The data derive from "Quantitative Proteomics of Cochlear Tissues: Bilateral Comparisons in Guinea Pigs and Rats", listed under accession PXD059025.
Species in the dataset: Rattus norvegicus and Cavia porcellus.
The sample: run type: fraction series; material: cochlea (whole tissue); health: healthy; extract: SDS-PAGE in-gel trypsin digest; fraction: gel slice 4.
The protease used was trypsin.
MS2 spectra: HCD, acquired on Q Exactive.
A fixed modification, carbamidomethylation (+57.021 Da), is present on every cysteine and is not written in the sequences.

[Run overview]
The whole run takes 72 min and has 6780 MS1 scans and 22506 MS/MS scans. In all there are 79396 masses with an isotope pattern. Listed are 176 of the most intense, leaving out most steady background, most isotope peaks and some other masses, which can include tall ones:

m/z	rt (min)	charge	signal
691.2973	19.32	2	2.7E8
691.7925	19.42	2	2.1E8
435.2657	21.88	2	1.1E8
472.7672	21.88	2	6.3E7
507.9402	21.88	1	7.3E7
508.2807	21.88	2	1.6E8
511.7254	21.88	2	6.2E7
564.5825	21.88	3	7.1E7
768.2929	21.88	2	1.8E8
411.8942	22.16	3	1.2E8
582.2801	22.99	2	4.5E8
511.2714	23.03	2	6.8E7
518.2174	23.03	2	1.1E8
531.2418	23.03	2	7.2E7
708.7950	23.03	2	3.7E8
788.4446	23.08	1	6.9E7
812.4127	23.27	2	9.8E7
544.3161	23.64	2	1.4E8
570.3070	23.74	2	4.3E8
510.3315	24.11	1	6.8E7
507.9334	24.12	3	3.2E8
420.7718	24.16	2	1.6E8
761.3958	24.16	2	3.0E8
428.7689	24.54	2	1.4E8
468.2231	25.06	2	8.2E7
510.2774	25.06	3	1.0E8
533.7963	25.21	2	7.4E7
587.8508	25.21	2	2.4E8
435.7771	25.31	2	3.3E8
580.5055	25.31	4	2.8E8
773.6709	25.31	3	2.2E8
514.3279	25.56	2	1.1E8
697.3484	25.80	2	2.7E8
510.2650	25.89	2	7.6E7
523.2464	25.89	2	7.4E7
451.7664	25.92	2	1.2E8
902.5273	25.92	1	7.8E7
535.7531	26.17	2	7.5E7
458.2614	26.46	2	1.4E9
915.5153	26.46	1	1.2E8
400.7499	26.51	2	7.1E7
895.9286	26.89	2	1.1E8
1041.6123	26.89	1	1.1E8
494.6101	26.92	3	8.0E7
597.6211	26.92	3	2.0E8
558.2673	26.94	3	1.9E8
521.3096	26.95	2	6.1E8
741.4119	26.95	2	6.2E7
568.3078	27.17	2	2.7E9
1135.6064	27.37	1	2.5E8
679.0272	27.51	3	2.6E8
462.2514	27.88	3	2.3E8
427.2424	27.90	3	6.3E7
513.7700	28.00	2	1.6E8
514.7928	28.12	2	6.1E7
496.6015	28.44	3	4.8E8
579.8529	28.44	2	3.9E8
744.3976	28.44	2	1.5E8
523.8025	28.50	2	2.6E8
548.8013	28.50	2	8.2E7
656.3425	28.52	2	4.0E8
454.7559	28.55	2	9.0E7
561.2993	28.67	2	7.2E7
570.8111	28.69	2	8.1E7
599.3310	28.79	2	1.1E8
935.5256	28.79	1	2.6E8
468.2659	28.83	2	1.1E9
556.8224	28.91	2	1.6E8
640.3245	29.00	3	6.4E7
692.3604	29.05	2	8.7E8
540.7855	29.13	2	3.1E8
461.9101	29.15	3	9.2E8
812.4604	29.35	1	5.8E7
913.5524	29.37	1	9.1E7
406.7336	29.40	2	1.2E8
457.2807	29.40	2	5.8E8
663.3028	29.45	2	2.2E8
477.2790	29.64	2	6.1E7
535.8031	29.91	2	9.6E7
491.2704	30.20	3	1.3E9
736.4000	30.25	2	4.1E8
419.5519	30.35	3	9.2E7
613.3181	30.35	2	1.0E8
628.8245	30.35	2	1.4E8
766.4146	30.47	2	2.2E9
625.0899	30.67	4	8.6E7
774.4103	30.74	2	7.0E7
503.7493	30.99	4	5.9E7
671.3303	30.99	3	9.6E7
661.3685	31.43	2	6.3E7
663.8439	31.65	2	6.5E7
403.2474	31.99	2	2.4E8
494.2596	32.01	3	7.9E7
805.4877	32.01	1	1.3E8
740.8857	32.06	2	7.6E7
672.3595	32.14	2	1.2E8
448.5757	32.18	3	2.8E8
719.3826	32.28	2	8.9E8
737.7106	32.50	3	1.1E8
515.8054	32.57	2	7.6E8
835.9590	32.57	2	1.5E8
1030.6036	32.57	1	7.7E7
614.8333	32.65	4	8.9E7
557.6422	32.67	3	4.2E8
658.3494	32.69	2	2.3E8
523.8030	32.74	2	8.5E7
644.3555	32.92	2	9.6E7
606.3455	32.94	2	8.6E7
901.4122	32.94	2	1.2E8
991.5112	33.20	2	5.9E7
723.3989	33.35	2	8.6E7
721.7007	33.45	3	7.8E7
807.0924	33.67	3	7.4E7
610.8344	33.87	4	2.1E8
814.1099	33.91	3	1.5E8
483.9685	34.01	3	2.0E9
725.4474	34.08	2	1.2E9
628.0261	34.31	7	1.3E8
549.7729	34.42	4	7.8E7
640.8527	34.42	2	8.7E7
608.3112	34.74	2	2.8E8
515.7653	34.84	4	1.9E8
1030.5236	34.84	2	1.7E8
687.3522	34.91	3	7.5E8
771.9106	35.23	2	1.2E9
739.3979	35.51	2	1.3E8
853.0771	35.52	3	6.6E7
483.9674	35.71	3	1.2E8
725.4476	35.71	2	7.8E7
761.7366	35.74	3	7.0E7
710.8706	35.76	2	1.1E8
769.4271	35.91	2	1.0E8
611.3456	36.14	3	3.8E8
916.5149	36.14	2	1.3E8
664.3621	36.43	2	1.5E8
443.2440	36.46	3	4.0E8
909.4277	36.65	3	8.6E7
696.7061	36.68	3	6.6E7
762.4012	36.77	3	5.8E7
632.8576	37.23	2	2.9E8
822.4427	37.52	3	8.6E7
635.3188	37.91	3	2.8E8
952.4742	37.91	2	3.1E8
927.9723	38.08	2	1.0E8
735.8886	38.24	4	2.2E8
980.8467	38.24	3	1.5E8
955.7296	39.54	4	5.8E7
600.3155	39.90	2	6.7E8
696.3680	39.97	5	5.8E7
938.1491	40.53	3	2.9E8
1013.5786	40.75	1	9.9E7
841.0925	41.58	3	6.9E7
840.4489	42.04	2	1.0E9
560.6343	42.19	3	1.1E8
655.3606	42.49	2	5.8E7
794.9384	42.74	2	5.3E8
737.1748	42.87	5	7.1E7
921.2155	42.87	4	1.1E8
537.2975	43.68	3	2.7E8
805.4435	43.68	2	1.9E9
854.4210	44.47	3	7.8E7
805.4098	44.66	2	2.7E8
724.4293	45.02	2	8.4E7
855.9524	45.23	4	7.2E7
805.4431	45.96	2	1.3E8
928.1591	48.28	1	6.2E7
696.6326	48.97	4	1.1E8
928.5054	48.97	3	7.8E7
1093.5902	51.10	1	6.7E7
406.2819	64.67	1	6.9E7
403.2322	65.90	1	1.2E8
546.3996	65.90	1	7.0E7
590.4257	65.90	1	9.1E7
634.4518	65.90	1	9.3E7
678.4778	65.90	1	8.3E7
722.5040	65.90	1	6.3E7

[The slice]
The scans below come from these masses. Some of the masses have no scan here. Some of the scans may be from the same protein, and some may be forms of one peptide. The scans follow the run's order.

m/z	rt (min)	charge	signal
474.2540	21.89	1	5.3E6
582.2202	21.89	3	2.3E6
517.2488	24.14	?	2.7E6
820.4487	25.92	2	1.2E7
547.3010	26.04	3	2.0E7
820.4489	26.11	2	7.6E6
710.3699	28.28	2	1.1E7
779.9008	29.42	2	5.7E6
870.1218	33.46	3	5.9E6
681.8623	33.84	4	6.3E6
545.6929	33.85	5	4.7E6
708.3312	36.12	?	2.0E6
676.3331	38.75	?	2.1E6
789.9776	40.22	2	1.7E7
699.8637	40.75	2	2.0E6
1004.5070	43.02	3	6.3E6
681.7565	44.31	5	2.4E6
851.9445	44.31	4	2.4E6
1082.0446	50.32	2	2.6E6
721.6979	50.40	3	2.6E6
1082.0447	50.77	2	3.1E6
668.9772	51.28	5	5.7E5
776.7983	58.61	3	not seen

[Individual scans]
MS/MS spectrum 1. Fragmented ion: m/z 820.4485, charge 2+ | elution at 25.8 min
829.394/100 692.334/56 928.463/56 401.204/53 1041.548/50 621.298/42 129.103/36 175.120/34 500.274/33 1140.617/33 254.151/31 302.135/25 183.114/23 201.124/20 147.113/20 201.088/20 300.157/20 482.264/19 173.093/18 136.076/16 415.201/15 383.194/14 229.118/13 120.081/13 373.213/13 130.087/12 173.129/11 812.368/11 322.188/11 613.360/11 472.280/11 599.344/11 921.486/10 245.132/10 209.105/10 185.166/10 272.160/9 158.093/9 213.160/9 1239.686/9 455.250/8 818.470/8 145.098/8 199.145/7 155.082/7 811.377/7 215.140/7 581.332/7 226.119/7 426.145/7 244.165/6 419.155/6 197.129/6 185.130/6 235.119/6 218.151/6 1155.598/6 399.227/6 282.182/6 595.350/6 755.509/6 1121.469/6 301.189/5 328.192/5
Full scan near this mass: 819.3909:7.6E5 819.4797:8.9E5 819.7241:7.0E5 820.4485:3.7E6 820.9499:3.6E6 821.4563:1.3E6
Putative peptide: VTAEVVLVHAGGGSTSR (near certain, 99%)
Source protein: Dolichyl-diphosphooligosaccharide--protein glycosyltransferase subunit 1 (RPN1, H0V2D5)
Peak labels: internal-TA-28 at 145.098 | internal-TA-18 at 155.082 | y1-17 at 158.093 | internal-TA at 173.093 | a2 at 173.129 | y1 at 175.120 | b2-18 at 183.114 | internal-VL-28 at 185.166 | internal-VV at 199.145 | internal-AE at 201.088 | b2 at 201.124 | internal-HA at 209.105 | internal-VL at 213.160 | internal-EV at 229.118 | a3 at 244.165 | b3-18 at 254.151 | b3 at 272.160 | internal-AEV at 300.157 | internal-TAE at 302.135 | a4 at 373.213 | b4-18 at 383.194 | internal-AEVV at 399.227 | b4 at 401.204 | y9^2 at 415.201 | a5 at 472.280 | b5-18 at 482.264 | b5 at 500.274 | b6-18 at 581.332 | b6 at 599.344 | y7 at 621.298 | y8 at 692.334 | y9-18 at 811.377 | y9-17 at 812.368 | y9 at 829.394 | y10 at 928.463 | y11 at 1041.548 | y12 at 1140.617 | y13 at 1239.686

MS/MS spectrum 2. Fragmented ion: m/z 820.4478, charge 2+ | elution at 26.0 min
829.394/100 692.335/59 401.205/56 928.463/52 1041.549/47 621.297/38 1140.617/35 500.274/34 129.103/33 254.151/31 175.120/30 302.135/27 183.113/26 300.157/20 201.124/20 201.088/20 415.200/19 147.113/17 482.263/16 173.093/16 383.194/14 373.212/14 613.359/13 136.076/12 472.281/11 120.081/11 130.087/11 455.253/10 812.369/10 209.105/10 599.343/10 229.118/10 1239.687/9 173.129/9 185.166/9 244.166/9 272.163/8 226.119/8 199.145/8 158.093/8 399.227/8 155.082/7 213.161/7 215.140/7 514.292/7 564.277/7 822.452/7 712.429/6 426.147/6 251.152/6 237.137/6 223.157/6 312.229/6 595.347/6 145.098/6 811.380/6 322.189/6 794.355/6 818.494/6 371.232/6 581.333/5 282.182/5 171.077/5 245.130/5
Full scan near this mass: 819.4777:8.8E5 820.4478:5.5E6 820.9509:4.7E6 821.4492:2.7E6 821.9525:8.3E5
Same precursor as scan 1 and at about the same time. Shared peaks include that scan's y7, y8, y9, y9^2, y10, y11, y12 and y13.
Putative peptide: VTAEVVLVHAGGGSTSR (near certain, 99%)
Source protein: Dolichyl-diphosphooligosaccharide--protein glycosyltransferase subunit 1 (RPN1, H0V2D5)
Peak labels: internal-TA-28 at 145.098 | internal-TA-18 at 155.082 | y1-17 at 158.093 | internal-TA at 173.093 | a2 at 173.129 | y1 at 175.120 | b2-18 at 183.113 | internal-VL-28 at 185.166 | internal-VV at 199.145 | internal-AE at 201.088 | b2 at 201.124 | internal-HA at 209.105 | internal-VL at 213.161 | internal-EV at 229.118 | internal-VH at 237.137 | a3 at 244.166 | b3-18 at 254.151 | b3 at 272.163 | internal-AEV at 300.157 | internal-TAE at 302.135 | internal-VVL at 312.229 | a4 at 373.212 | b4-18 at 383.194 | internal-AEVV at 399.227 | b4 at 401.205 | y9^2 at 415.200 | a5 at 472.281 | b5-18 at 482.263 | b5 at 500.274 | y6 at 564.277 | b6-18 at 581.333 | b6 at 599.343 | y7 at 621.297 | y8 at 692.335 | b7 at 712.429 | y9-18 at 811.380 | y9-17 at 812.369 | y9 at 829.394 | y10 at 928.463 | y11 at 1041.549 | y12 at 1140.617 | y13 at 1239.687

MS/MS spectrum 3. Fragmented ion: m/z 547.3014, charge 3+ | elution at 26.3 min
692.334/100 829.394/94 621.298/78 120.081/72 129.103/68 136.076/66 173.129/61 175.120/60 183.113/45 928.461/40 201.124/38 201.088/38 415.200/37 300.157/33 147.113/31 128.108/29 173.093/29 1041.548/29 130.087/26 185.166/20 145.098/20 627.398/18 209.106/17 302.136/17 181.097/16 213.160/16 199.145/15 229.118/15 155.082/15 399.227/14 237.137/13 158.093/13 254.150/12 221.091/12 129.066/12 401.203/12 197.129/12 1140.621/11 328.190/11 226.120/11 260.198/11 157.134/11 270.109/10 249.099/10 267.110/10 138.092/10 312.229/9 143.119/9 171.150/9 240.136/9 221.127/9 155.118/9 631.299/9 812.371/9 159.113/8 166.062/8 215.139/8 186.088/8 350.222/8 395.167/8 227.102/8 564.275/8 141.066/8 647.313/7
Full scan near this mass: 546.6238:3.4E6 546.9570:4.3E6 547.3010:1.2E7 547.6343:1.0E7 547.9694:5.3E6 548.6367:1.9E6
Same neutral mass as scan 1, in a different charge state and at about the same time. Recurring here: scan 1's y1, y7, y8, y9, y9^2, y10, y11 and y12.
Putative peptide: VTAEVVLVHAGGGSTSR (near certain, 99%)
Source protein: Dolichyl-diphosphooligosaccharide--protein glycosyltransferase subunit 1 (RPN1, H0V2D5)
Peak labels: internal-AG at 129.066 | internal-TA-28 at 145.098 | internal-TA-18 at 155.082 | y1-17 at 158.093 | internal-VV-28 at 171.150 | internal-TA at 173.093 | a2 at 173.129 | y1 at 175.120 | b2-18 at 183.113 | internal-VL-28 at 185.166 | internal-AGG at 186.088 | internal-VV at 199.145 | internal-AE at 201.088 | b2 at 201.124 | internal-HA at 209.106 | internal-VL at 213.160 | internal-EV at 229.118 | internal-VH at 237.137 | b3-18 at 254.150 | internal-AEV at 300.157 | internal-TAE at 302.136 | internal-VVL at 312.229 | internal-EVV at 328.190 | internal-LVH at 350.222 | internal-AEVV at 399.227 | b4 at 401.203 | y9^2 at 415.200 | y6 at 564.275 | y7 at 621.298 | y8 at 692.334 | y9-17 at 812.371 | y9 at 829.394 | y10 at 928.461 | y11 at 1041.548 | y12 at 1140.621

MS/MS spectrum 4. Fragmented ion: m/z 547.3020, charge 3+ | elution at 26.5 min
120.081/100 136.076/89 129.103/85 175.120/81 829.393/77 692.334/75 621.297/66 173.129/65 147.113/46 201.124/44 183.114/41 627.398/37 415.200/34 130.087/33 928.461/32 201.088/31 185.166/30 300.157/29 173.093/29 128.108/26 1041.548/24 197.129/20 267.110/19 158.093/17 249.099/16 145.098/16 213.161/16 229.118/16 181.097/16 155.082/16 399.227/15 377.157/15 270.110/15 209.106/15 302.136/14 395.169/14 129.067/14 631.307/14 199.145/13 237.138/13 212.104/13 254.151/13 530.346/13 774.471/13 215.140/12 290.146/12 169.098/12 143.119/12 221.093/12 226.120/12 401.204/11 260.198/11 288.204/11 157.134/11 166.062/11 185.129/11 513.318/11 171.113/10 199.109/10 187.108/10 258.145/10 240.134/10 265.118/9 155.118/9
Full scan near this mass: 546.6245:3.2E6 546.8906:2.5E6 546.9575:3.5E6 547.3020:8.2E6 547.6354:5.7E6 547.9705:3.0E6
The same neutral mass as scan 1, in a different charge state. Recurring here: that scan's b4, y1, y7, y8, y9, y9^2, y10 and y11.
Putative peptide: VTAEVVLVHAGGGSTSR (near certain, 99%)
Source protein: Dolichyl-diphosphooligosaccharide--protein glycosyltransferase subunit 1 (RPN1, H0V2D5)
Peak labels: y1-17 at 158.093 | a2 at 173.129 | y1 at 175.120 | b2-18 at 183.114 | b2 at 201.124 | b3-18 at 254.151 | internal-AEV at 300.157 | internal-TAE at 302.136 | internal-AEVV at 399.227 | b4 at 401.204 | y9^2 at 415.200 | y7 at 621.297 | y8 at 692.334 | y9 at 829.393 | y10 at 928.461 | y11 at 1041.548

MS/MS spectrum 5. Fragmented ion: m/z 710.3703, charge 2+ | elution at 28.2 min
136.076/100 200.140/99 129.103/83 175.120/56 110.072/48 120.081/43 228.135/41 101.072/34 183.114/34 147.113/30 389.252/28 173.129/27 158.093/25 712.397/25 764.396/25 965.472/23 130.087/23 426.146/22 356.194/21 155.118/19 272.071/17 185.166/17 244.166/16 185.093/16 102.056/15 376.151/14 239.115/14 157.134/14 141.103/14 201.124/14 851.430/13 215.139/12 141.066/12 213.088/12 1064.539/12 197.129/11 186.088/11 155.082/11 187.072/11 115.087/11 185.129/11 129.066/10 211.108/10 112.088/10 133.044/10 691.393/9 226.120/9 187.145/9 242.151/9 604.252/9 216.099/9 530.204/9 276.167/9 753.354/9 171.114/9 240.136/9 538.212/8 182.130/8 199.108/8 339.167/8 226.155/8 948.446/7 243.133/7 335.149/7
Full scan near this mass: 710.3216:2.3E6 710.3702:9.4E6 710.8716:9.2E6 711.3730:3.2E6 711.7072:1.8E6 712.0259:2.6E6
Putative peptide: NIQVNSPYDITR (near certain, 99%)
Source protein: Dolichyl-diphosphooligosaccharide--protein glycosyltransferase subunit 1 (RPN1, H0V2D5)
Peak labels: immonium Q at 101.072 | immonium R-17 at 112.088 | immonium Y at 136.076 | y1-17 at 158.093 | y1 at 175.120 | a2 at 200.140 | b2-17 at 211.108 | b2 at 228.135 | y2 at 276.167 | b3-17 at 339.167 | b3 at 356.194 | internal-PYD at 376.151 | y3 at 389.252 | y6 at 764.396 | y7 at 851.430 | y8-17 at 948.446 | y8 at 965.472 | y9 at 1064.539

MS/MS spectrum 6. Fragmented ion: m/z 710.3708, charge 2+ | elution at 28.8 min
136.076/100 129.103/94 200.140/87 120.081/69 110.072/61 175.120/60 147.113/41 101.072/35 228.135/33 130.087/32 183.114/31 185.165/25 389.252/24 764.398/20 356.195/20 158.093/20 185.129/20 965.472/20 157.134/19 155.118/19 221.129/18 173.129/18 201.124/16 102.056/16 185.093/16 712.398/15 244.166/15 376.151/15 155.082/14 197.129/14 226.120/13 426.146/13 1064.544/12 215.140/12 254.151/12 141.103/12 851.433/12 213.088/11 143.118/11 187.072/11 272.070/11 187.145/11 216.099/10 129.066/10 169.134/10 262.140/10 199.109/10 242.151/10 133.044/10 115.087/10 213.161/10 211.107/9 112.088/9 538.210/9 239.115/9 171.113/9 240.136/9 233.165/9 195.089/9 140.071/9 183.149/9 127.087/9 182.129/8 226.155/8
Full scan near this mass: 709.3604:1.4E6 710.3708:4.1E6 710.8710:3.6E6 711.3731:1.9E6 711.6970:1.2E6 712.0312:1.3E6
The same precursor as scan 5. The peaks in common include scan 5's b2, b3, y1, y3, y6, y7, y8 and y9.
Putative peptide: NIQVNSPYDITR (near certain, 99%)
Source protein: Dolichyl-diphosphooligosaccharide--protein glycosyltransferase subunit 1 (RPN1, H0V2D5)
Peak labels: immonium Q at 101.072 | immonium R-17 at 112.088 | immonium Y at 136.076 | y1-17 at 158.093 | y1 at 175.120 | a2 at 200.140 | b2-17 at 211.107 | b2 at 228.135 | b3 at 356.195 | internal-PYD at 376.151 | y3 at 389.252 | y6 at 764.398 | y7 at 851.433 | y8 at 965.472 | y9 at 1064.544

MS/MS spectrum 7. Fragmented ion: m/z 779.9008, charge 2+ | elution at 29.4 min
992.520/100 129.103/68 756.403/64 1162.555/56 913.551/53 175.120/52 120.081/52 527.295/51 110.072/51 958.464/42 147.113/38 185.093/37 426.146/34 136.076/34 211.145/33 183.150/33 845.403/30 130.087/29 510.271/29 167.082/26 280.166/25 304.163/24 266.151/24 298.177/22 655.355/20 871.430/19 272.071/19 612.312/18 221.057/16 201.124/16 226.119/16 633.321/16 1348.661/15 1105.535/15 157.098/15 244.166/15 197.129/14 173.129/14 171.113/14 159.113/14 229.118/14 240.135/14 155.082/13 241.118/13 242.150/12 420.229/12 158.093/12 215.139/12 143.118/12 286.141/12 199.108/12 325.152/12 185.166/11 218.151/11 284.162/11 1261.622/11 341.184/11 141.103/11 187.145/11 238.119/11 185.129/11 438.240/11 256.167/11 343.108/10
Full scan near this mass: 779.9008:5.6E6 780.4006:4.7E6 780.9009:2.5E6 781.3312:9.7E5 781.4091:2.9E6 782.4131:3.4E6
Putative peptide: VGEGLGSRDSLSPER (near certain, 99%)
Source protein: A disintegrin and metalloproteinase with thrombospondin motifs 4 (ADAMTS4, A0A286XKA2)
Peak labels: a2 at 129.103 | b2 at 157.098 | y1-17 at 158.093 | y1 at 175.120 | internal-LSP-18 at 280.166 | b3 at 286.141 | internal-LSP at 298.177 | y2 at 304.163 | b4-18 at 325.152 | b5-18 at 438.240 | b8 at 756.403 | b9 at 871.430 | b10 at 958.464

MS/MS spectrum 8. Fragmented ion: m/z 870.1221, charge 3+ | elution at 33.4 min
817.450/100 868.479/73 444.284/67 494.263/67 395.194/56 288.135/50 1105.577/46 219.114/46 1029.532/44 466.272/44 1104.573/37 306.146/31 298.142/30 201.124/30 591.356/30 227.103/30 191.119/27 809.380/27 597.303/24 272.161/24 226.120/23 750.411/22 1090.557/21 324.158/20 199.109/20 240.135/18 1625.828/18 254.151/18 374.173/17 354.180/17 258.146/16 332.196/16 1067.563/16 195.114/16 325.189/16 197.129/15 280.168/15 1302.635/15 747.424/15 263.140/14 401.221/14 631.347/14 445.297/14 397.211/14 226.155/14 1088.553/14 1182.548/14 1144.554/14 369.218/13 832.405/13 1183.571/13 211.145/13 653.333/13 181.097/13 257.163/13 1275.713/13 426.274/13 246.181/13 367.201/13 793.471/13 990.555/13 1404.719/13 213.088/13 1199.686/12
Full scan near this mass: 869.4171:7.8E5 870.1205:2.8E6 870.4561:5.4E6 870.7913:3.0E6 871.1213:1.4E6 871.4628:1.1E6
Putative peptide: AFSLAPPEAVPQQKDPDPEFPTVK (very likely, 90%)
Source protein: Phosphoglucomutase 2 (PGM2, H0VP49)
Peak labels: a2 at 191.119 | b2 at 219.114 | y2 at 246.181 | internal-SLA-18 at 254.151 | internal-SLA at 272.161 | b3-18 at 288.135 | internal-PEA at 298.142 | b3 at 306.146 | internal-PPE at 324.158 | internal-VPQ at 325.189 | internal-PQQ at 354.180 | internal-SLAP at 369.218 | internal-PEF at 374.173 | internal-APPE at 395.194 | internal-PEAV at 397.211 | b4-18 at 401.221 | y4-18 at 426.274 | y4 at 444.284 | internal-PPEAV at 494.263 | y5 at 591.356 | internal-PQQKD at 597.303 | y7 at 817.450 | y9 at 1029.532 | y10 at 1144.554 | y14 at 1625.828

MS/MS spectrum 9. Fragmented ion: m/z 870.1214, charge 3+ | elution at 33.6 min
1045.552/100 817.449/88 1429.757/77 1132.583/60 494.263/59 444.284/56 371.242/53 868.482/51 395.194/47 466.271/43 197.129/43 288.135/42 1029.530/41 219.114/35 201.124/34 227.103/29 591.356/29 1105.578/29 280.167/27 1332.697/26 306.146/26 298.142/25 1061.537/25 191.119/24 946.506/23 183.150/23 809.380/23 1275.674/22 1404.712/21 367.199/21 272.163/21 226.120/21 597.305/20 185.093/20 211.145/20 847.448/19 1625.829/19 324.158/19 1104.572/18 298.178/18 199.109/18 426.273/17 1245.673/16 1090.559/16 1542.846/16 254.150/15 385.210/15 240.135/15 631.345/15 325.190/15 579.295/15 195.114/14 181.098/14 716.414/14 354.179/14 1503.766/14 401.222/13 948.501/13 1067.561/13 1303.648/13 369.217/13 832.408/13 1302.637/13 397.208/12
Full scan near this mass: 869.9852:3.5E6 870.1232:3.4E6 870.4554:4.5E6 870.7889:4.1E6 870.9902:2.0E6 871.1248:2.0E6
Same precursor as scan 8 and at about the same time. Shared peaks include that scan's b2, b3, y4, y5, y7, y9 and y14.
Putative peptide: AFSLAPPEAVPQQKDPDPEFPTVK (very likely, 90%)
Source protein: Phosphoglucomutase 2 (PGM2, H0VP49)
Peak labels: a2 at 191.119 | b2 at 219.114 | internal-SLA-18 at 254.150 | internal-SLA at 272.163 | internal-PTV-18 at 280.167 | b3-18 at 288.135 | internal-PEA at 298.142 | internal-PTV at 298.178 | b3 at 306.146 | internal-PPE at 324.158 | internal-VPQ at 325.190 | internal-PQQ at 354.179 | internal-SLAP at 369.217 | internal-APPE at 395.194 | internal-PEAV at 397.208 | b4-18 at 401.222 | y4-18 at 426.273 | y4 at 444.284 | internal-PPEAV at 494.263 | y5 at 591.356 | internal-PQQKD at 597.305 | y7 at 817.449 | y9 at 1029.530 | y14 at 1625.829

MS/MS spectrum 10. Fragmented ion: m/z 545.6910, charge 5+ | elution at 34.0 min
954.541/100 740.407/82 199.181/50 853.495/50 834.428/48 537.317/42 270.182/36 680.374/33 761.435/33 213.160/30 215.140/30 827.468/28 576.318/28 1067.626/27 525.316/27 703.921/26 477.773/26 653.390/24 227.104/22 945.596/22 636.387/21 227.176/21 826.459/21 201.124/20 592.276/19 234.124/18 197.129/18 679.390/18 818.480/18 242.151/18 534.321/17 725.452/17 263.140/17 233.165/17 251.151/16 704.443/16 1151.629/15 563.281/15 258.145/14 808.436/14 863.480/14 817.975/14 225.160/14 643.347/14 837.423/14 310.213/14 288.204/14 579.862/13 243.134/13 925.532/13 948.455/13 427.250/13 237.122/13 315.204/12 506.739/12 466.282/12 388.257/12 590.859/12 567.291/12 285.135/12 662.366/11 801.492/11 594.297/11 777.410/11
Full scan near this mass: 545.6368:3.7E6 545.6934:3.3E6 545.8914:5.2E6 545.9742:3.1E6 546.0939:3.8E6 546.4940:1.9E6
Putative peptide: APDELHYTYLDTFGRPVIVAYKR (very likely, 90%)
Source protein: Dolichyl-diphosphooligosaccharide--protein glycosyltransferase subunit 1 (RPN1, H0V2D5)
Peak labels: y3 at 466.282 | y4 at 537.317 | y10^2 at 579.862 | y5 at 636.387 | y12^2 at 703.921 | y13^2 at 761.435 | y14^2 at 817.975 | y14^2 M+1 at 818.480 | y8 at 945.596
Probable co-eluting peptide: AGLLEPEVFHLNPAK, 3+, precursor 545.64. Ions: b3 at 242.151 | y3 at 315.204 | y6 at 679.390 | y7 at 826.459 | y8 at 925.532 | y10 at 1151.629

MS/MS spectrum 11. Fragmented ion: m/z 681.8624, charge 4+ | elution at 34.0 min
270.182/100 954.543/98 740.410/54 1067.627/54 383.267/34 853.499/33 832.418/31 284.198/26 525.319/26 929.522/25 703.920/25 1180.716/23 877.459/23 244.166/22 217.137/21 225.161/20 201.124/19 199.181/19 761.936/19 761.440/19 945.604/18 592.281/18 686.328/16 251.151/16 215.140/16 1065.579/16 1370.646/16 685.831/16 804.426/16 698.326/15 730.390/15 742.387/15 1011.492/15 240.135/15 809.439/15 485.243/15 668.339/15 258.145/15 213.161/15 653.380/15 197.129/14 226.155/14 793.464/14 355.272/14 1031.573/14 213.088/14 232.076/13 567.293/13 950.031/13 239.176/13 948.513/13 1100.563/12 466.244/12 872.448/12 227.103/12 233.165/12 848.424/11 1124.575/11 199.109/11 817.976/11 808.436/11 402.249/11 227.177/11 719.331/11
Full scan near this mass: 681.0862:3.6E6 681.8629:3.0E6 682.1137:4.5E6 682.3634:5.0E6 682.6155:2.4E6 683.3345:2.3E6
Same neutral mass as scan 10, in a different charge state and at about the same time. The peaks in common include scan 10's y8, y12^2, y13^2 and y14^2.
Putative peptide: APDELHYTYLDTFGRPVIVAYKR (very likely, 90%)
Source protein: Dolichyl-diphosphooligosaccharide--protein glycosyltransferase subunit 1 (RPN1, H0V2D5)
Peak labels: y11^2 at 653.380 | y12^2 at 703.920 | y13^2 at 761.440 | y13^2 M+1 at 761.936 | y14^2 at 817.976 | y8 at 945.604 | y16^2 at 950.031 | y17^2 at 1031.573

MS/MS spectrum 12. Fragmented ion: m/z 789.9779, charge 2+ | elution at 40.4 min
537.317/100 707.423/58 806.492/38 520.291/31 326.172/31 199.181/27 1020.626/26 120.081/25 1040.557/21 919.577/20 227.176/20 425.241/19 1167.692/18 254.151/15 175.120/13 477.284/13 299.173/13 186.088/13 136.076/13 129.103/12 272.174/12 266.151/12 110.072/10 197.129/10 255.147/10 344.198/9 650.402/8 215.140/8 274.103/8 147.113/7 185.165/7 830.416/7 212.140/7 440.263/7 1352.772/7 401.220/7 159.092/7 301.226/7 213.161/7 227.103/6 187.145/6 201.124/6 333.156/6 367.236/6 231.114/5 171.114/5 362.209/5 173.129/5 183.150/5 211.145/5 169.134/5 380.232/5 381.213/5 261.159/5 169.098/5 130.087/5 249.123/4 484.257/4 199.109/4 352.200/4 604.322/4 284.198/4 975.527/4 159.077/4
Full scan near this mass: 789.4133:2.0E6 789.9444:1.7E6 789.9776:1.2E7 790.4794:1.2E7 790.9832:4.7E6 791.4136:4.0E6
Putative peptide: LLGQFTLVGIPPAPR (near certain, 99%)
Source protein: Stress-70 protein, mitochondrial (HSPA9, H0UYD9)
Peak labels: immonium F at 120.081 | internal-PA at 169.098 | internal-LG at 171.114 | y1 at 175.120 | internal-IP-28 at 183.150 | internal-LV-28 at 185.165 | internal-GQ at 186.088 | internal-TL-28 at 187.145 | internal-TL-18 at 197.129 | a2 at 199.181 | internal-IP at 211.145 | internal-LV at 213.161 | internal-TL at 215.140 | b2 at 227.176 | internal-FT-18 at 231.114 | internal-FT at 249.123 | y2-17 at 255.147 | internal-PPA at 266.151 | y2 at 272.174 | b3 at 284.198 | internal-LGQ at 299.173 | internal-GQF at 333.156 | internal-FTL-18 at 344.198 | internal-FTL at 362.209 | internal-VGIP at 367.236 | y4 at 440.263 | y5-17 at 520.291 | y5 at 537.317 | y6 at 650.402 | y7 at 707.423 | y8 at 806.492 | y9 at 919.577 | y10 at 1020.626 | y11 at 1167.692 | y13 at 1352.772

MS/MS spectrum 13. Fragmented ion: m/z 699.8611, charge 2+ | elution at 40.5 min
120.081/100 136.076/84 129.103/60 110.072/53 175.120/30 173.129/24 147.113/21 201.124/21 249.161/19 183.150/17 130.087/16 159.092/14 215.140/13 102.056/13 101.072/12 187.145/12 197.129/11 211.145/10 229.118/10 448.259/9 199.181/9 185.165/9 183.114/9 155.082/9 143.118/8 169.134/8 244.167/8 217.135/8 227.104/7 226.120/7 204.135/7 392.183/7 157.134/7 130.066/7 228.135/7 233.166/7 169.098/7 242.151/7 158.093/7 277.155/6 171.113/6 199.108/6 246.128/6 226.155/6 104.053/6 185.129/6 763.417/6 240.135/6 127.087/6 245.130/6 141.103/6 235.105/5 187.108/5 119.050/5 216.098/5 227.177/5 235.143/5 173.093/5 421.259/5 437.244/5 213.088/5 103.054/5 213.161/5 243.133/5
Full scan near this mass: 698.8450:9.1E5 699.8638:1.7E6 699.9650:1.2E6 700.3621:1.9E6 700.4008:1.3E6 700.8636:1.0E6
Putative peptide: YLDLMLNDFVR (near certain, 98%)
Source protein: Lysine--tRNA ligase (KARS1, H0VKJ2)
Peak labels: immonium M at 104.053 | immonium F at 120.081 | immonium Y at 136.076 | y1-17 at 158.093 | y1 at 175.120 | a2 at 249.161 | b2 at 277.155 | b3 at 392.183 | y3 at 421.259 | y6 at 763.417

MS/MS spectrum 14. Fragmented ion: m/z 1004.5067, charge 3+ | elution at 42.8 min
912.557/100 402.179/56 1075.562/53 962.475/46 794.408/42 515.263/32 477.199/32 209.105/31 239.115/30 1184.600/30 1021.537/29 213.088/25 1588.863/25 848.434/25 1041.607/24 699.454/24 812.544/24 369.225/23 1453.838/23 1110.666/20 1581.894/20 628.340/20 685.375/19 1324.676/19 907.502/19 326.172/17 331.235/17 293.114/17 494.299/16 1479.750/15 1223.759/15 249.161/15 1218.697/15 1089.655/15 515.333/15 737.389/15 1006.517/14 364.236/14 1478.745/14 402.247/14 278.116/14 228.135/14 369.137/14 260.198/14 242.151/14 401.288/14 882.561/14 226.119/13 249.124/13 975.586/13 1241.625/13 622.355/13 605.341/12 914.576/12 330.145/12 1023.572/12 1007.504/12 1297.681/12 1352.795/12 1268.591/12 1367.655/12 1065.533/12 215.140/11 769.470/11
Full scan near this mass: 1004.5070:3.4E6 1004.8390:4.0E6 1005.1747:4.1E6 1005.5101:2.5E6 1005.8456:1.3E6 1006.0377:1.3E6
Putative peptide: THYILGYNLPSYEYLYNLGDQYALK (near certain, 99%)
Source protein: Dolichyl-diphosphooligosaccharide--protein glycosyltransferase subunit 1 (RPN1, H0V2D5)
Peak labels: b2 at 239.115 | y2 at 260.198 | y3 at 331.235 | b3 at 402.179 | internal-PSYE at 477.199 | y4 at 494.299 | b4 at 515.263 | y5 at 622.355 | b6 at 685.375 | y6 at 737.389 | y7 at 794.408 | b7 at 848.434 | b8 at 962.475 | y9 at 1021.537 | b9 at 1075.562 | y10 at 1184.600 | b11-18 at 1241.625 | y11 at 1297.681 | b23-18^2 at 1367.655

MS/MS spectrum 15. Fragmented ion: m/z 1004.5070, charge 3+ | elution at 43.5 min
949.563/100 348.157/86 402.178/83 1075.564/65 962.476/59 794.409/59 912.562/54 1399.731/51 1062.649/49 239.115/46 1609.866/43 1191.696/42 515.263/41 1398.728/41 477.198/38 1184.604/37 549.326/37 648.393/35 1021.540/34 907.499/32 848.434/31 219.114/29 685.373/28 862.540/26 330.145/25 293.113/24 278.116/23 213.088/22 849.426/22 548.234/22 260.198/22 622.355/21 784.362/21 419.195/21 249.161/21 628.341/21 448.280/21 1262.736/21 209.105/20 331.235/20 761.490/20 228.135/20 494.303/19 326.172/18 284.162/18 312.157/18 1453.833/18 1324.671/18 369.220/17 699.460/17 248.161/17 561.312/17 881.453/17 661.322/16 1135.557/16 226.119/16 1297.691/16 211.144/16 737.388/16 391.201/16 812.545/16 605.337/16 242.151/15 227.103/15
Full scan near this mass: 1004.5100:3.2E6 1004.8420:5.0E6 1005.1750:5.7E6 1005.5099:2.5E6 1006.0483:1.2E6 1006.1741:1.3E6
Same precursor as scan 14. Shared peaks include scan 14's y3, y4, y5, y6, y7, y9, y10 and y11.
Putative peptide: THYILGYNLPSYEYLYNLGDQYALK (near certain, 99%)
Source protein: Dolichyl-diphosphooligosaccharide--protein glycosyltransferase subunit 1 (RPN1, H0V2D5)
Peak labels: b2 at 239.115 | y2 at 260.198 | internal-PSY-18 at 330.145 | y3 at 331.235 | internal-PSY at 348.157 | internal-YNL at 391.201 | b3 at 402.178 | internal-PSYE at 477.198 | y4 at 494.303 | b4 at 515.263 | y5-17 at 605.337 | y5 at 622.355 | b5 at 628.341 | b6 at 685.373 | y6 at 737.388 | y7 at 794.409 | b7 at 848.434 | y8 at 907.499 | b8 at 962.476 | y9 at 1021.540 | b9 at 1075.564 | y10 at 1184.604 | y11 at 1297.691

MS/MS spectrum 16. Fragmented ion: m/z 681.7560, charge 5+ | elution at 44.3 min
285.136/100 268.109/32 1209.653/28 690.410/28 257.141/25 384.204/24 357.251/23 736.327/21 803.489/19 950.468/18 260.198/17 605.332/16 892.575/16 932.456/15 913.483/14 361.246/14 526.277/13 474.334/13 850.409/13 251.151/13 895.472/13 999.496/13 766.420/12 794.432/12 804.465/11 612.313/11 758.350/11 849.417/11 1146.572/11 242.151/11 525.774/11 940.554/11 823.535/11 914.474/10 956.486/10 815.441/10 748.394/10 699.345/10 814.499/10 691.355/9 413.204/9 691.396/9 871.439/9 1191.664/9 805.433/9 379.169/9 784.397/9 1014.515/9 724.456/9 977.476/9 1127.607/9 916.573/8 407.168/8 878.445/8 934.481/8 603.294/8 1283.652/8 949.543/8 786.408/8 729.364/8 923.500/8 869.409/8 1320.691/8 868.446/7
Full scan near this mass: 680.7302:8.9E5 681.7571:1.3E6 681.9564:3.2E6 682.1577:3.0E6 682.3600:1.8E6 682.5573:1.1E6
Putative peptide: FHVDISLTHFIQEYSHLQPGDHLTDITLK (near certain, 99%)
Source protein: Lysine--tRNA ligase (KARS1, H0VKJ2)
Peak labels: internal-IQ at 242.151 | internal-HL at 251.151 | a2 at 257.141 | y2 at 260.198 | b2 at 285.136 | y3 at 361.246 | b3 at 384.204 | internal-PGDH at 407.168 | y4 at 474.334 | b9^2 at 525.774 | internal-HFIQ at 526.277 | y11^2 at 605.332 | b5 at 612.313 | y6 at 690.410 | b6 at 699.345 | b13^2 at 784.397 | y14^2 at 794.432 | y7 at 803.489 | b8-18 at 895.472 | b8 at 913.483 | y8 at 940.554 | y11 at 1209.653 | y12-17 at 1320.691

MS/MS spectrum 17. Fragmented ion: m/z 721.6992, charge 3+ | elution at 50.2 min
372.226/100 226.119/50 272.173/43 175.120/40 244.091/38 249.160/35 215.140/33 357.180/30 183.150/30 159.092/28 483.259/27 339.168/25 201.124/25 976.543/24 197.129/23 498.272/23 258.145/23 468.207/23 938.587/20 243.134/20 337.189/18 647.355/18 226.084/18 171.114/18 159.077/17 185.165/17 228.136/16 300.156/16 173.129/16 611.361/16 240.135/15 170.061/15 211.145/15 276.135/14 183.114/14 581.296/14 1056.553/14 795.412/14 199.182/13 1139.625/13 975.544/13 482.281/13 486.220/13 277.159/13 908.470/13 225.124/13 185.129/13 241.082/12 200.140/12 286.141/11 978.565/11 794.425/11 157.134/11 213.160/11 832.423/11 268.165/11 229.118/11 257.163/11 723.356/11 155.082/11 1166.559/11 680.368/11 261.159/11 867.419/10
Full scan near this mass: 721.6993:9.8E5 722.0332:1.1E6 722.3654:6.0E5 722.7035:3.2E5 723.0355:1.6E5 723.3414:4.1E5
Putative peptide: ELNELVDAIEENFFQPQK (very likely, 90%)
Source protein: Phosphoglucomutase 2 (PGM2, H0VP49)
Peak labels: a2 at 215.140 | b2-18 at 225.124 | b2 at 243.134 | y2-18 at 257.163 | y2-17 at 258.145 | internal-VDA at 286.141 | internal-DAI at 300.156 | b3-18 at 339.168 | b3 at 357.180 | y3 at 372.226 | b4-18 at 468.207 | y4-17 at 483.259 | b4 at 486.220 | b5-18 at 581.296 | y5 at 647.355 | b6-18 at 680.368 | y6 at 794.425 | b8-17 at 867.419 | y7 at 908.470 | y9 at 1166.559

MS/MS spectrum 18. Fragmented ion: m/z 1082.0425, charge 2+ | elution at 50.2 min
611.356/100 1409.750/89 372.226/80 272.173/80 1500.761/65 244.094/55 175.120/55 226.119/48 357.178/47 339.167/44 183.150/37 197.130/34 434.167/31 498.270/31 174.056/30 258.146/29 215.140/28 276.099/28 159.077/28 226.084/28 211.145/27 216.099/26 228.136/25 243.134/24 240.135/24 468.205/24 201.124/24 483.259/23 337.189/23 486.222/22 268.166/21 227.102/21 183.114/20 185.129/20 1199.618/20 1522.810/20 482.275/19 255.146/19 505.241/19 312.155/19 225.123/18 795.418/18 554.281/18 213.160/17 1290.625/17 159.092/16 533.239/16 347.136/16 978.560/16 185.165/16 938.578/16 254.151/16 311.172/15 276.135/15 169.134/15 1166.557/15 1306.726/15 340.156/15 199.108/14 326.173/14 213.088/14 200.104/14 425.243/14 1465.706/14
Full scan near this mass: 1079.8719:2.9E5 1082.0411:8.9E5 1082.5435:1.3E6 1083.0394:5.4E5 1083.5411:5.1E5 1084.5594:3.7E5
Same neutral mass as scan 17, in a different charge state and at about the same time. The peaks in common include scan 17's b2, b3, b4, y3 and y9.
Putative peptide: ELNELVDAIEENFFQPQK (very likely, 90%)
Source protein: Phosphoglucomutase 2 (PGM2, H0VP49)
Peak labels: a2 at 215.140 | b2-18 at 225.123 | b2 at 243.134 | y2-17 at 258.146 | b3-18 at 339.167 | b3-17 at 340.156 | b3 at 357.178 | y3 at 372.226 | b4-18 at 468.205 | y4-18 at 482.275 | y4-17 at 483.259 | b4 at 486.222 | y9 at 1166.557 | y12 at 1465.706

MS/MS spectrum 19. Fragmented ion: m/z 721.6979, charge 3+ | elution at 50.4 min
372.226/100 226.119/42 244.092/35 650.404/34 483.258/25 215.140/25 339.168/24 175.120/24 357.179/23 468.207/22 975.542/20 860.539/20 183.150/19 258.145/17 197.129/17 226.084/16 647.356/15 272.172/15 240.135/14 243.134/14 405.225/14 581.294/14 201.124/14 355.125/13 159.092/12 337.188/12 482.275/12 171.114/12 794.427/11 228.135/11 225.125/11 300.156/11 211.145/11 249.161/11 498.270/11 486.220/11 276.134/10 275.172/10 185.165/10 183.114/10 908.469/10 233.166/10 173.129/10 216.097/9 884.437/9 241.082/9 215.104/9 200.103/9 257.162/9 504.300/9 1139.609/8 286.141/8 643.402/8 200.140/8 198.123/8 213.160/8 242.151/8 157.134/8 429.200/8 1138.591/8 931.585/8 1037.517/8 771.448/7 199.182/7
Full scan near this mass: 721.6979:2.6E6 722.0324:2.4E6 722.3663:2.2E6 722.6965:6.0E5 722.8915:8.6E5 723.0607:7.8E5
Same neutral mass as scan 18, at another charge and at about the same time. Recurring here: that scan's b2, b3, b4 and y3.
Putative peptide: ELNELVDAIEENFFQPQK (near certain, 99%)
Source protein: Phosphoglucomutase 2 (PGM2, H0VP49)
Peak labels: a2 at 215.140 | b2-18 at 225.125 | b2 at 243.134 | y2-18 at 257.162 | y2-17 at 258.145 | y2 at 275.172 | internal-VDA at 286.141 | internal-DAI at 300.156 | b3-18 at 339.168 | b3 at 357.179 | y3 at 372.226 | internal-DAIE at 429.200 | b4-18 at 468.207 | y4-18 at 482.275 | y4-17 at 483.258 | b4 at 486.220 | b5-18 at 581.294 | y5 at 647.356 | y6 at 794.427 | b8 at 884.437 | y7 at 908.469 | y8 at 1037.517

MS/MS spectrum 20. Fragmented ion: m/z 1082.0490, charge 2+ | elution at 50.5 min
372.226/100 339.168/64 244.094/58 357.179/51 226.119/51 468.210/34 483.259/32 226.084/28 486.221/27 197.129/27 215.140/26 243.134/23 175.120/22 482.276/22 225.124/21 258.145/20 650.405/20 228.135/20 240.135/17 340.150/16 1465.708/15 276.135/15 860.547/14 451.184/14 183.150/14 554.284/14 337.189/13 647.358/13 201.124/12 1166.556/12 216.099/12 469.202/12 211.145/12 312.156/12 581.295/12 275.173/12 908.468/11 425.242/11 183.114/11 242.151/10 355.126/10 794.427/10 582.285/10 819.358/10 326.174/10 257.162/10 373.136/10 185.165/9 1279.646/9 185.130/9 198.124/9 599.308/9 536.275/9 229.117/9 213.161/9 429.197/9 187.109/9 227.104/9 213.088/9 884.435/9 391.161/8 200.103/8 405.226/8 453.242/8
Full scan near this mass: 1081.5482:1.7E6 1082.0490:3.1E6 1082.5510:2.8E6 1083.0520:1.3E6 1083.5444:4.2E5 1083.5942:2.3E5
The same neutral mass as scan 17, in a different charge state and at about the same time. Shared peaks include scan 17's b2, b3, b4, y3, y5, y6, y7 and y9.
Putative peptide: ELNELVDAIEENFFQPQK (near certain, 99%)
Source protein: Phosphoglucomutase 2 (PGM2, H0VP49)
Peak labels: internal-AI at 185.130 | internal-LV-28 at 185.165 | internal-QP-28 at 198.124 | internal-LV at 213.161 | a2 at 215.140 | internal-NE-28 at 216.099 | b2-18 at 225.124 | internal-NE-18 at 226.084 | internal-QP at 226.119 | internal-LN at 228.135 | b2 at 243.134 | internal-NE at 244.094 | y2-18 at 257.162 | y2-17 at 258.145 | y2 at 275.173 | internal-FQ at 276.135 | b3-18 at 339.168 | b3-17 at 340.150 | internal-EEN-18 at 355.126 | b3 at 357.179 | y3 at 372.226 | internal-EEN at 373.136 | internal-ENF at 391.161 | b4-18 at 468.210 | b4-17 at 469.202 | y4-18 at 482.276 | y4-17 at 483.259 | b4 at 486.221 | b5-18 at 581.295 | b5-17 at 582.285 | b5 at 599.308 | y5 at 647.358 | y6 at 794.427 | b8 at 884.435 | y7 at 908.468 | y9 at 1166.556 | y10 at 1279.646 | y12 at 1465.708

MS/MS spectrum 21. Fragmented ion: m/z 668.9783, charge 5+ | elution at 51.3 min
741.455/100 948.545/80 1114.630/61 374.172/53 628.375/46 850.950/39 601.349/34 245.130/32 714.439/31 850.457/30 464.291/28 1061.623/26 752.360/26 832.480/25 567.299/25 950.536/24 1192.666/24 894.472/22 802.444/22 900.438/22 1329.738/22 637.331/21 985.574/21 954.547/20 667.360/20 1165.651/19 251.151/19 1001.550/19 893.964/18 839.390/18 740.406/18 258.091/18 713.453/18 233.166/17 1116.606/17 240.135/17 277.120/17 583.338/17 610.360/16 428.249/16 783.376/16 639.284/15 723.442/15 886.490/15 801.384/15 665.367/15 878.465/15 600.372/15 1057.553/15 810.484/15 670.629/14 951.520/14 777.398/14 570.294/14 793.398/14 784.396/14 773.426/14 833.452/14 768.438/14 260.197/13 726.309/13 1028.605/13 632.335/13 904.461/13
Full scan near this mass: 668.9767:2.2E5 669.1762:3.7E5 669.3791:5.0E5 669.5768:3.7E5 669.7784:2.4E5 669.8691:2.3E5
Putative peptide: KGELSIIPFEITLLSPCLHMLPHLHFGLK (near certain, 99%)
Source protein: Lysine--tRNA ligase (KARS1, H0VKJ2)
Peak labels: internal-PF at 245.130 | internal-LH at 251.151 | internal-PC at 258.091 | y2 at 260.197 | internal-FE at 277.120 | internal-PFE at 374.172 | b4 at 428.249 | y4 at 464.291 | y14^3 at 567.299 | a6 at 600.372 | y5 at 601.349 | b6-18 at 610.360 | b6 at 628.375 | internal-PHLHF at 632.335 | y11^2 at 665.367 | y6 at 714.439 | b7-18 at 723.442 | b7 at 741.455 | internal-PCLHML at 752.360 | y13-17^2 at 793.398 | y14^2 at 850.457 | y15^2 at 893.964 | y15^2 M+1 at 894.472 | y8 at 948.545 | b9 at 985.574 | y18^2 at 1057.553 | y9 at 1061.623 | b10 at 1114.630 | y10 at 1192.666 | y11 at 1329.738

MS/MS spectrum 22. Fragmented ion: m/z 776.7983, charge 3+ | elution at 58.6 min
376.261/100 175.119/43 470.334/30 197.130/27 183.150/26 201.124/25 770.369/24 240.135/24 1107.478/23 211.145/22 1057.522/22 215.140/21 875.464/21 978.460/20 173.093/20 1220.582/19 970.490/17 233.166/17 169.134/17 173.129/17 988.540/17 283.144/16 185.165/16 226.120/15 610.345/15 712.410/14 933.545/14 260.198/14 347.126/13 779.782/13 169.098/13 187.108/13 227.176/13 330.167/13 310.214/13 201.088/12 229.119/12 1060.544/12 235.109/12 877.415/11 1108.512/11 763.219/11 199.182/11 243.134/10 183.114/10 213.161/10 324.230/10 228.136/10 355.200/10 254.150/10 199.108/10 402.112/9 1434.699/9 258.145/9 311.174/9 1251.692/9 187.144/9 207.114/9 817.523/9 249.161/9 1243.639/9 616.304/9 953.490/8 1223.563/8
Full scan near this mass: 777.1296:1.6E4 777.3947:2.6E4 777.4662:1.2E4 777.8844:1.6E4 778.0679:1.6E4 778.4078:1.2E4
Putative peptide: KPSGLTQYIPVLVDSFLPLLK (very likely, 90%)
Source protein: Stalled ribosome sensor GCN1 (GCN1, A0A286XFL6)
Peak labels: y3^2 at 187.144 | y2 at 260.198 | y4 at 470.334 | b7 at 712.410 | y7 at 817.523 | b8 at 875.464 | b9 at 988.540

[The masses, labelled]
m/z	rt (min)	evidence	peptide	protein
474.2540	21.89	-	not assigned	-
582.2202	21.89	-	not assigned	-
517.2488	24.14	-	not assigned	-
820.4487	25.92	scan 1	VTAEVVLVHAGGGSTSR	RPN1
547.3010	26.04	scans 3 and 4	VTAEVVLVHAGGGSTSR	RPN1
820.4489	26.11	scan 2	VTAEVVLVHAGGGSTSR	RPN1
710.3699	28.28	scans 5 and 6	NIQVNSPYDITR	RPN1
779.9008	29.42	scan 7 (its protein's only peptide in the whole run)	VGEGLGSRDSLSPER	ADAMTS4 (rests on one peptide)
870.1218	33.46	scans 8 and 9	AFSLAPPEAVPQQKDPDPEFPTVK	PGM2
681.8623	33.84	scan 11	APDELHYTYLDTFGRPVIVAYKR	RPN1
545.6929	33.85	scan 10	APDELHYTYLDTFGRPVIVAYKR	RPN1
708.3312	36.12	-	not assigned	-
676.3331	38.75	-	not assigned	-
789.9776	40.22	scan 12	LLGQFTLVGIPPAPR	HSPA9
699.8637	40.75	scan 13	YLDLMLNDFVR	KARS1
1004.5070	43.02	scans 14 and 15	THYILGYNLPSYEYLYNLGDQYALK	RPN1
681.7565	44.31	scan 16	FHVDISLTHFIQEYSHLQPGDHLTDITLK	KARS1
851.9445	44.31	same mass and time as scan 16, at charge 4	FHVDISLTHFIQEYSHLQPGDHLTDITLK	KARS1
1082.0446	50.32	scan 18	ELNELVDAIEENFFQPQK	PGM2
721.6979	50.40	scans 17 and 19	ELNELVDAIEENFFQPQK	PGM2
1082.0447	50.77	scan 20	ELNELVDAIEENFFQPQK	PGM2
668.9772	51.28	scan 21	KGELSIIPFEITLLSPCLHMLPHLHFGLK	KARS1
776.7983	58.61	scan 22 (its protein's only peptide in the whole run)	KPSGLTQYIPVLVDSFLPLLK	GCN1 (rests on one peptide)

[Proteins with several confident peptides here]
- Scans 1, 2, 3, 4, 5, 6, 10, 11, 14 and 15: 4 peptides of Dolichyl-diphosphooligosaccharide--protein glycosyltransferase subunit 1 (RPN1, H0V2D5). These scans cover residues 49-65, 328-352 and 380-414 of its 607 residues.
- Scans 8, 9, 17, 18, 19 and 20: 2 peptides of Phosphoglucomutase 2 (PGM2, H0VP49). These scans cover residues 271-294 and 589-606 of its 614 residues.
- Scans 13, 16 and 21: 3 peptides of Lysine--tRNA ligase (KARS1, H0VKJ2). These scans cover residues 125-153, 219-247 and 257-267 of its 623 residues.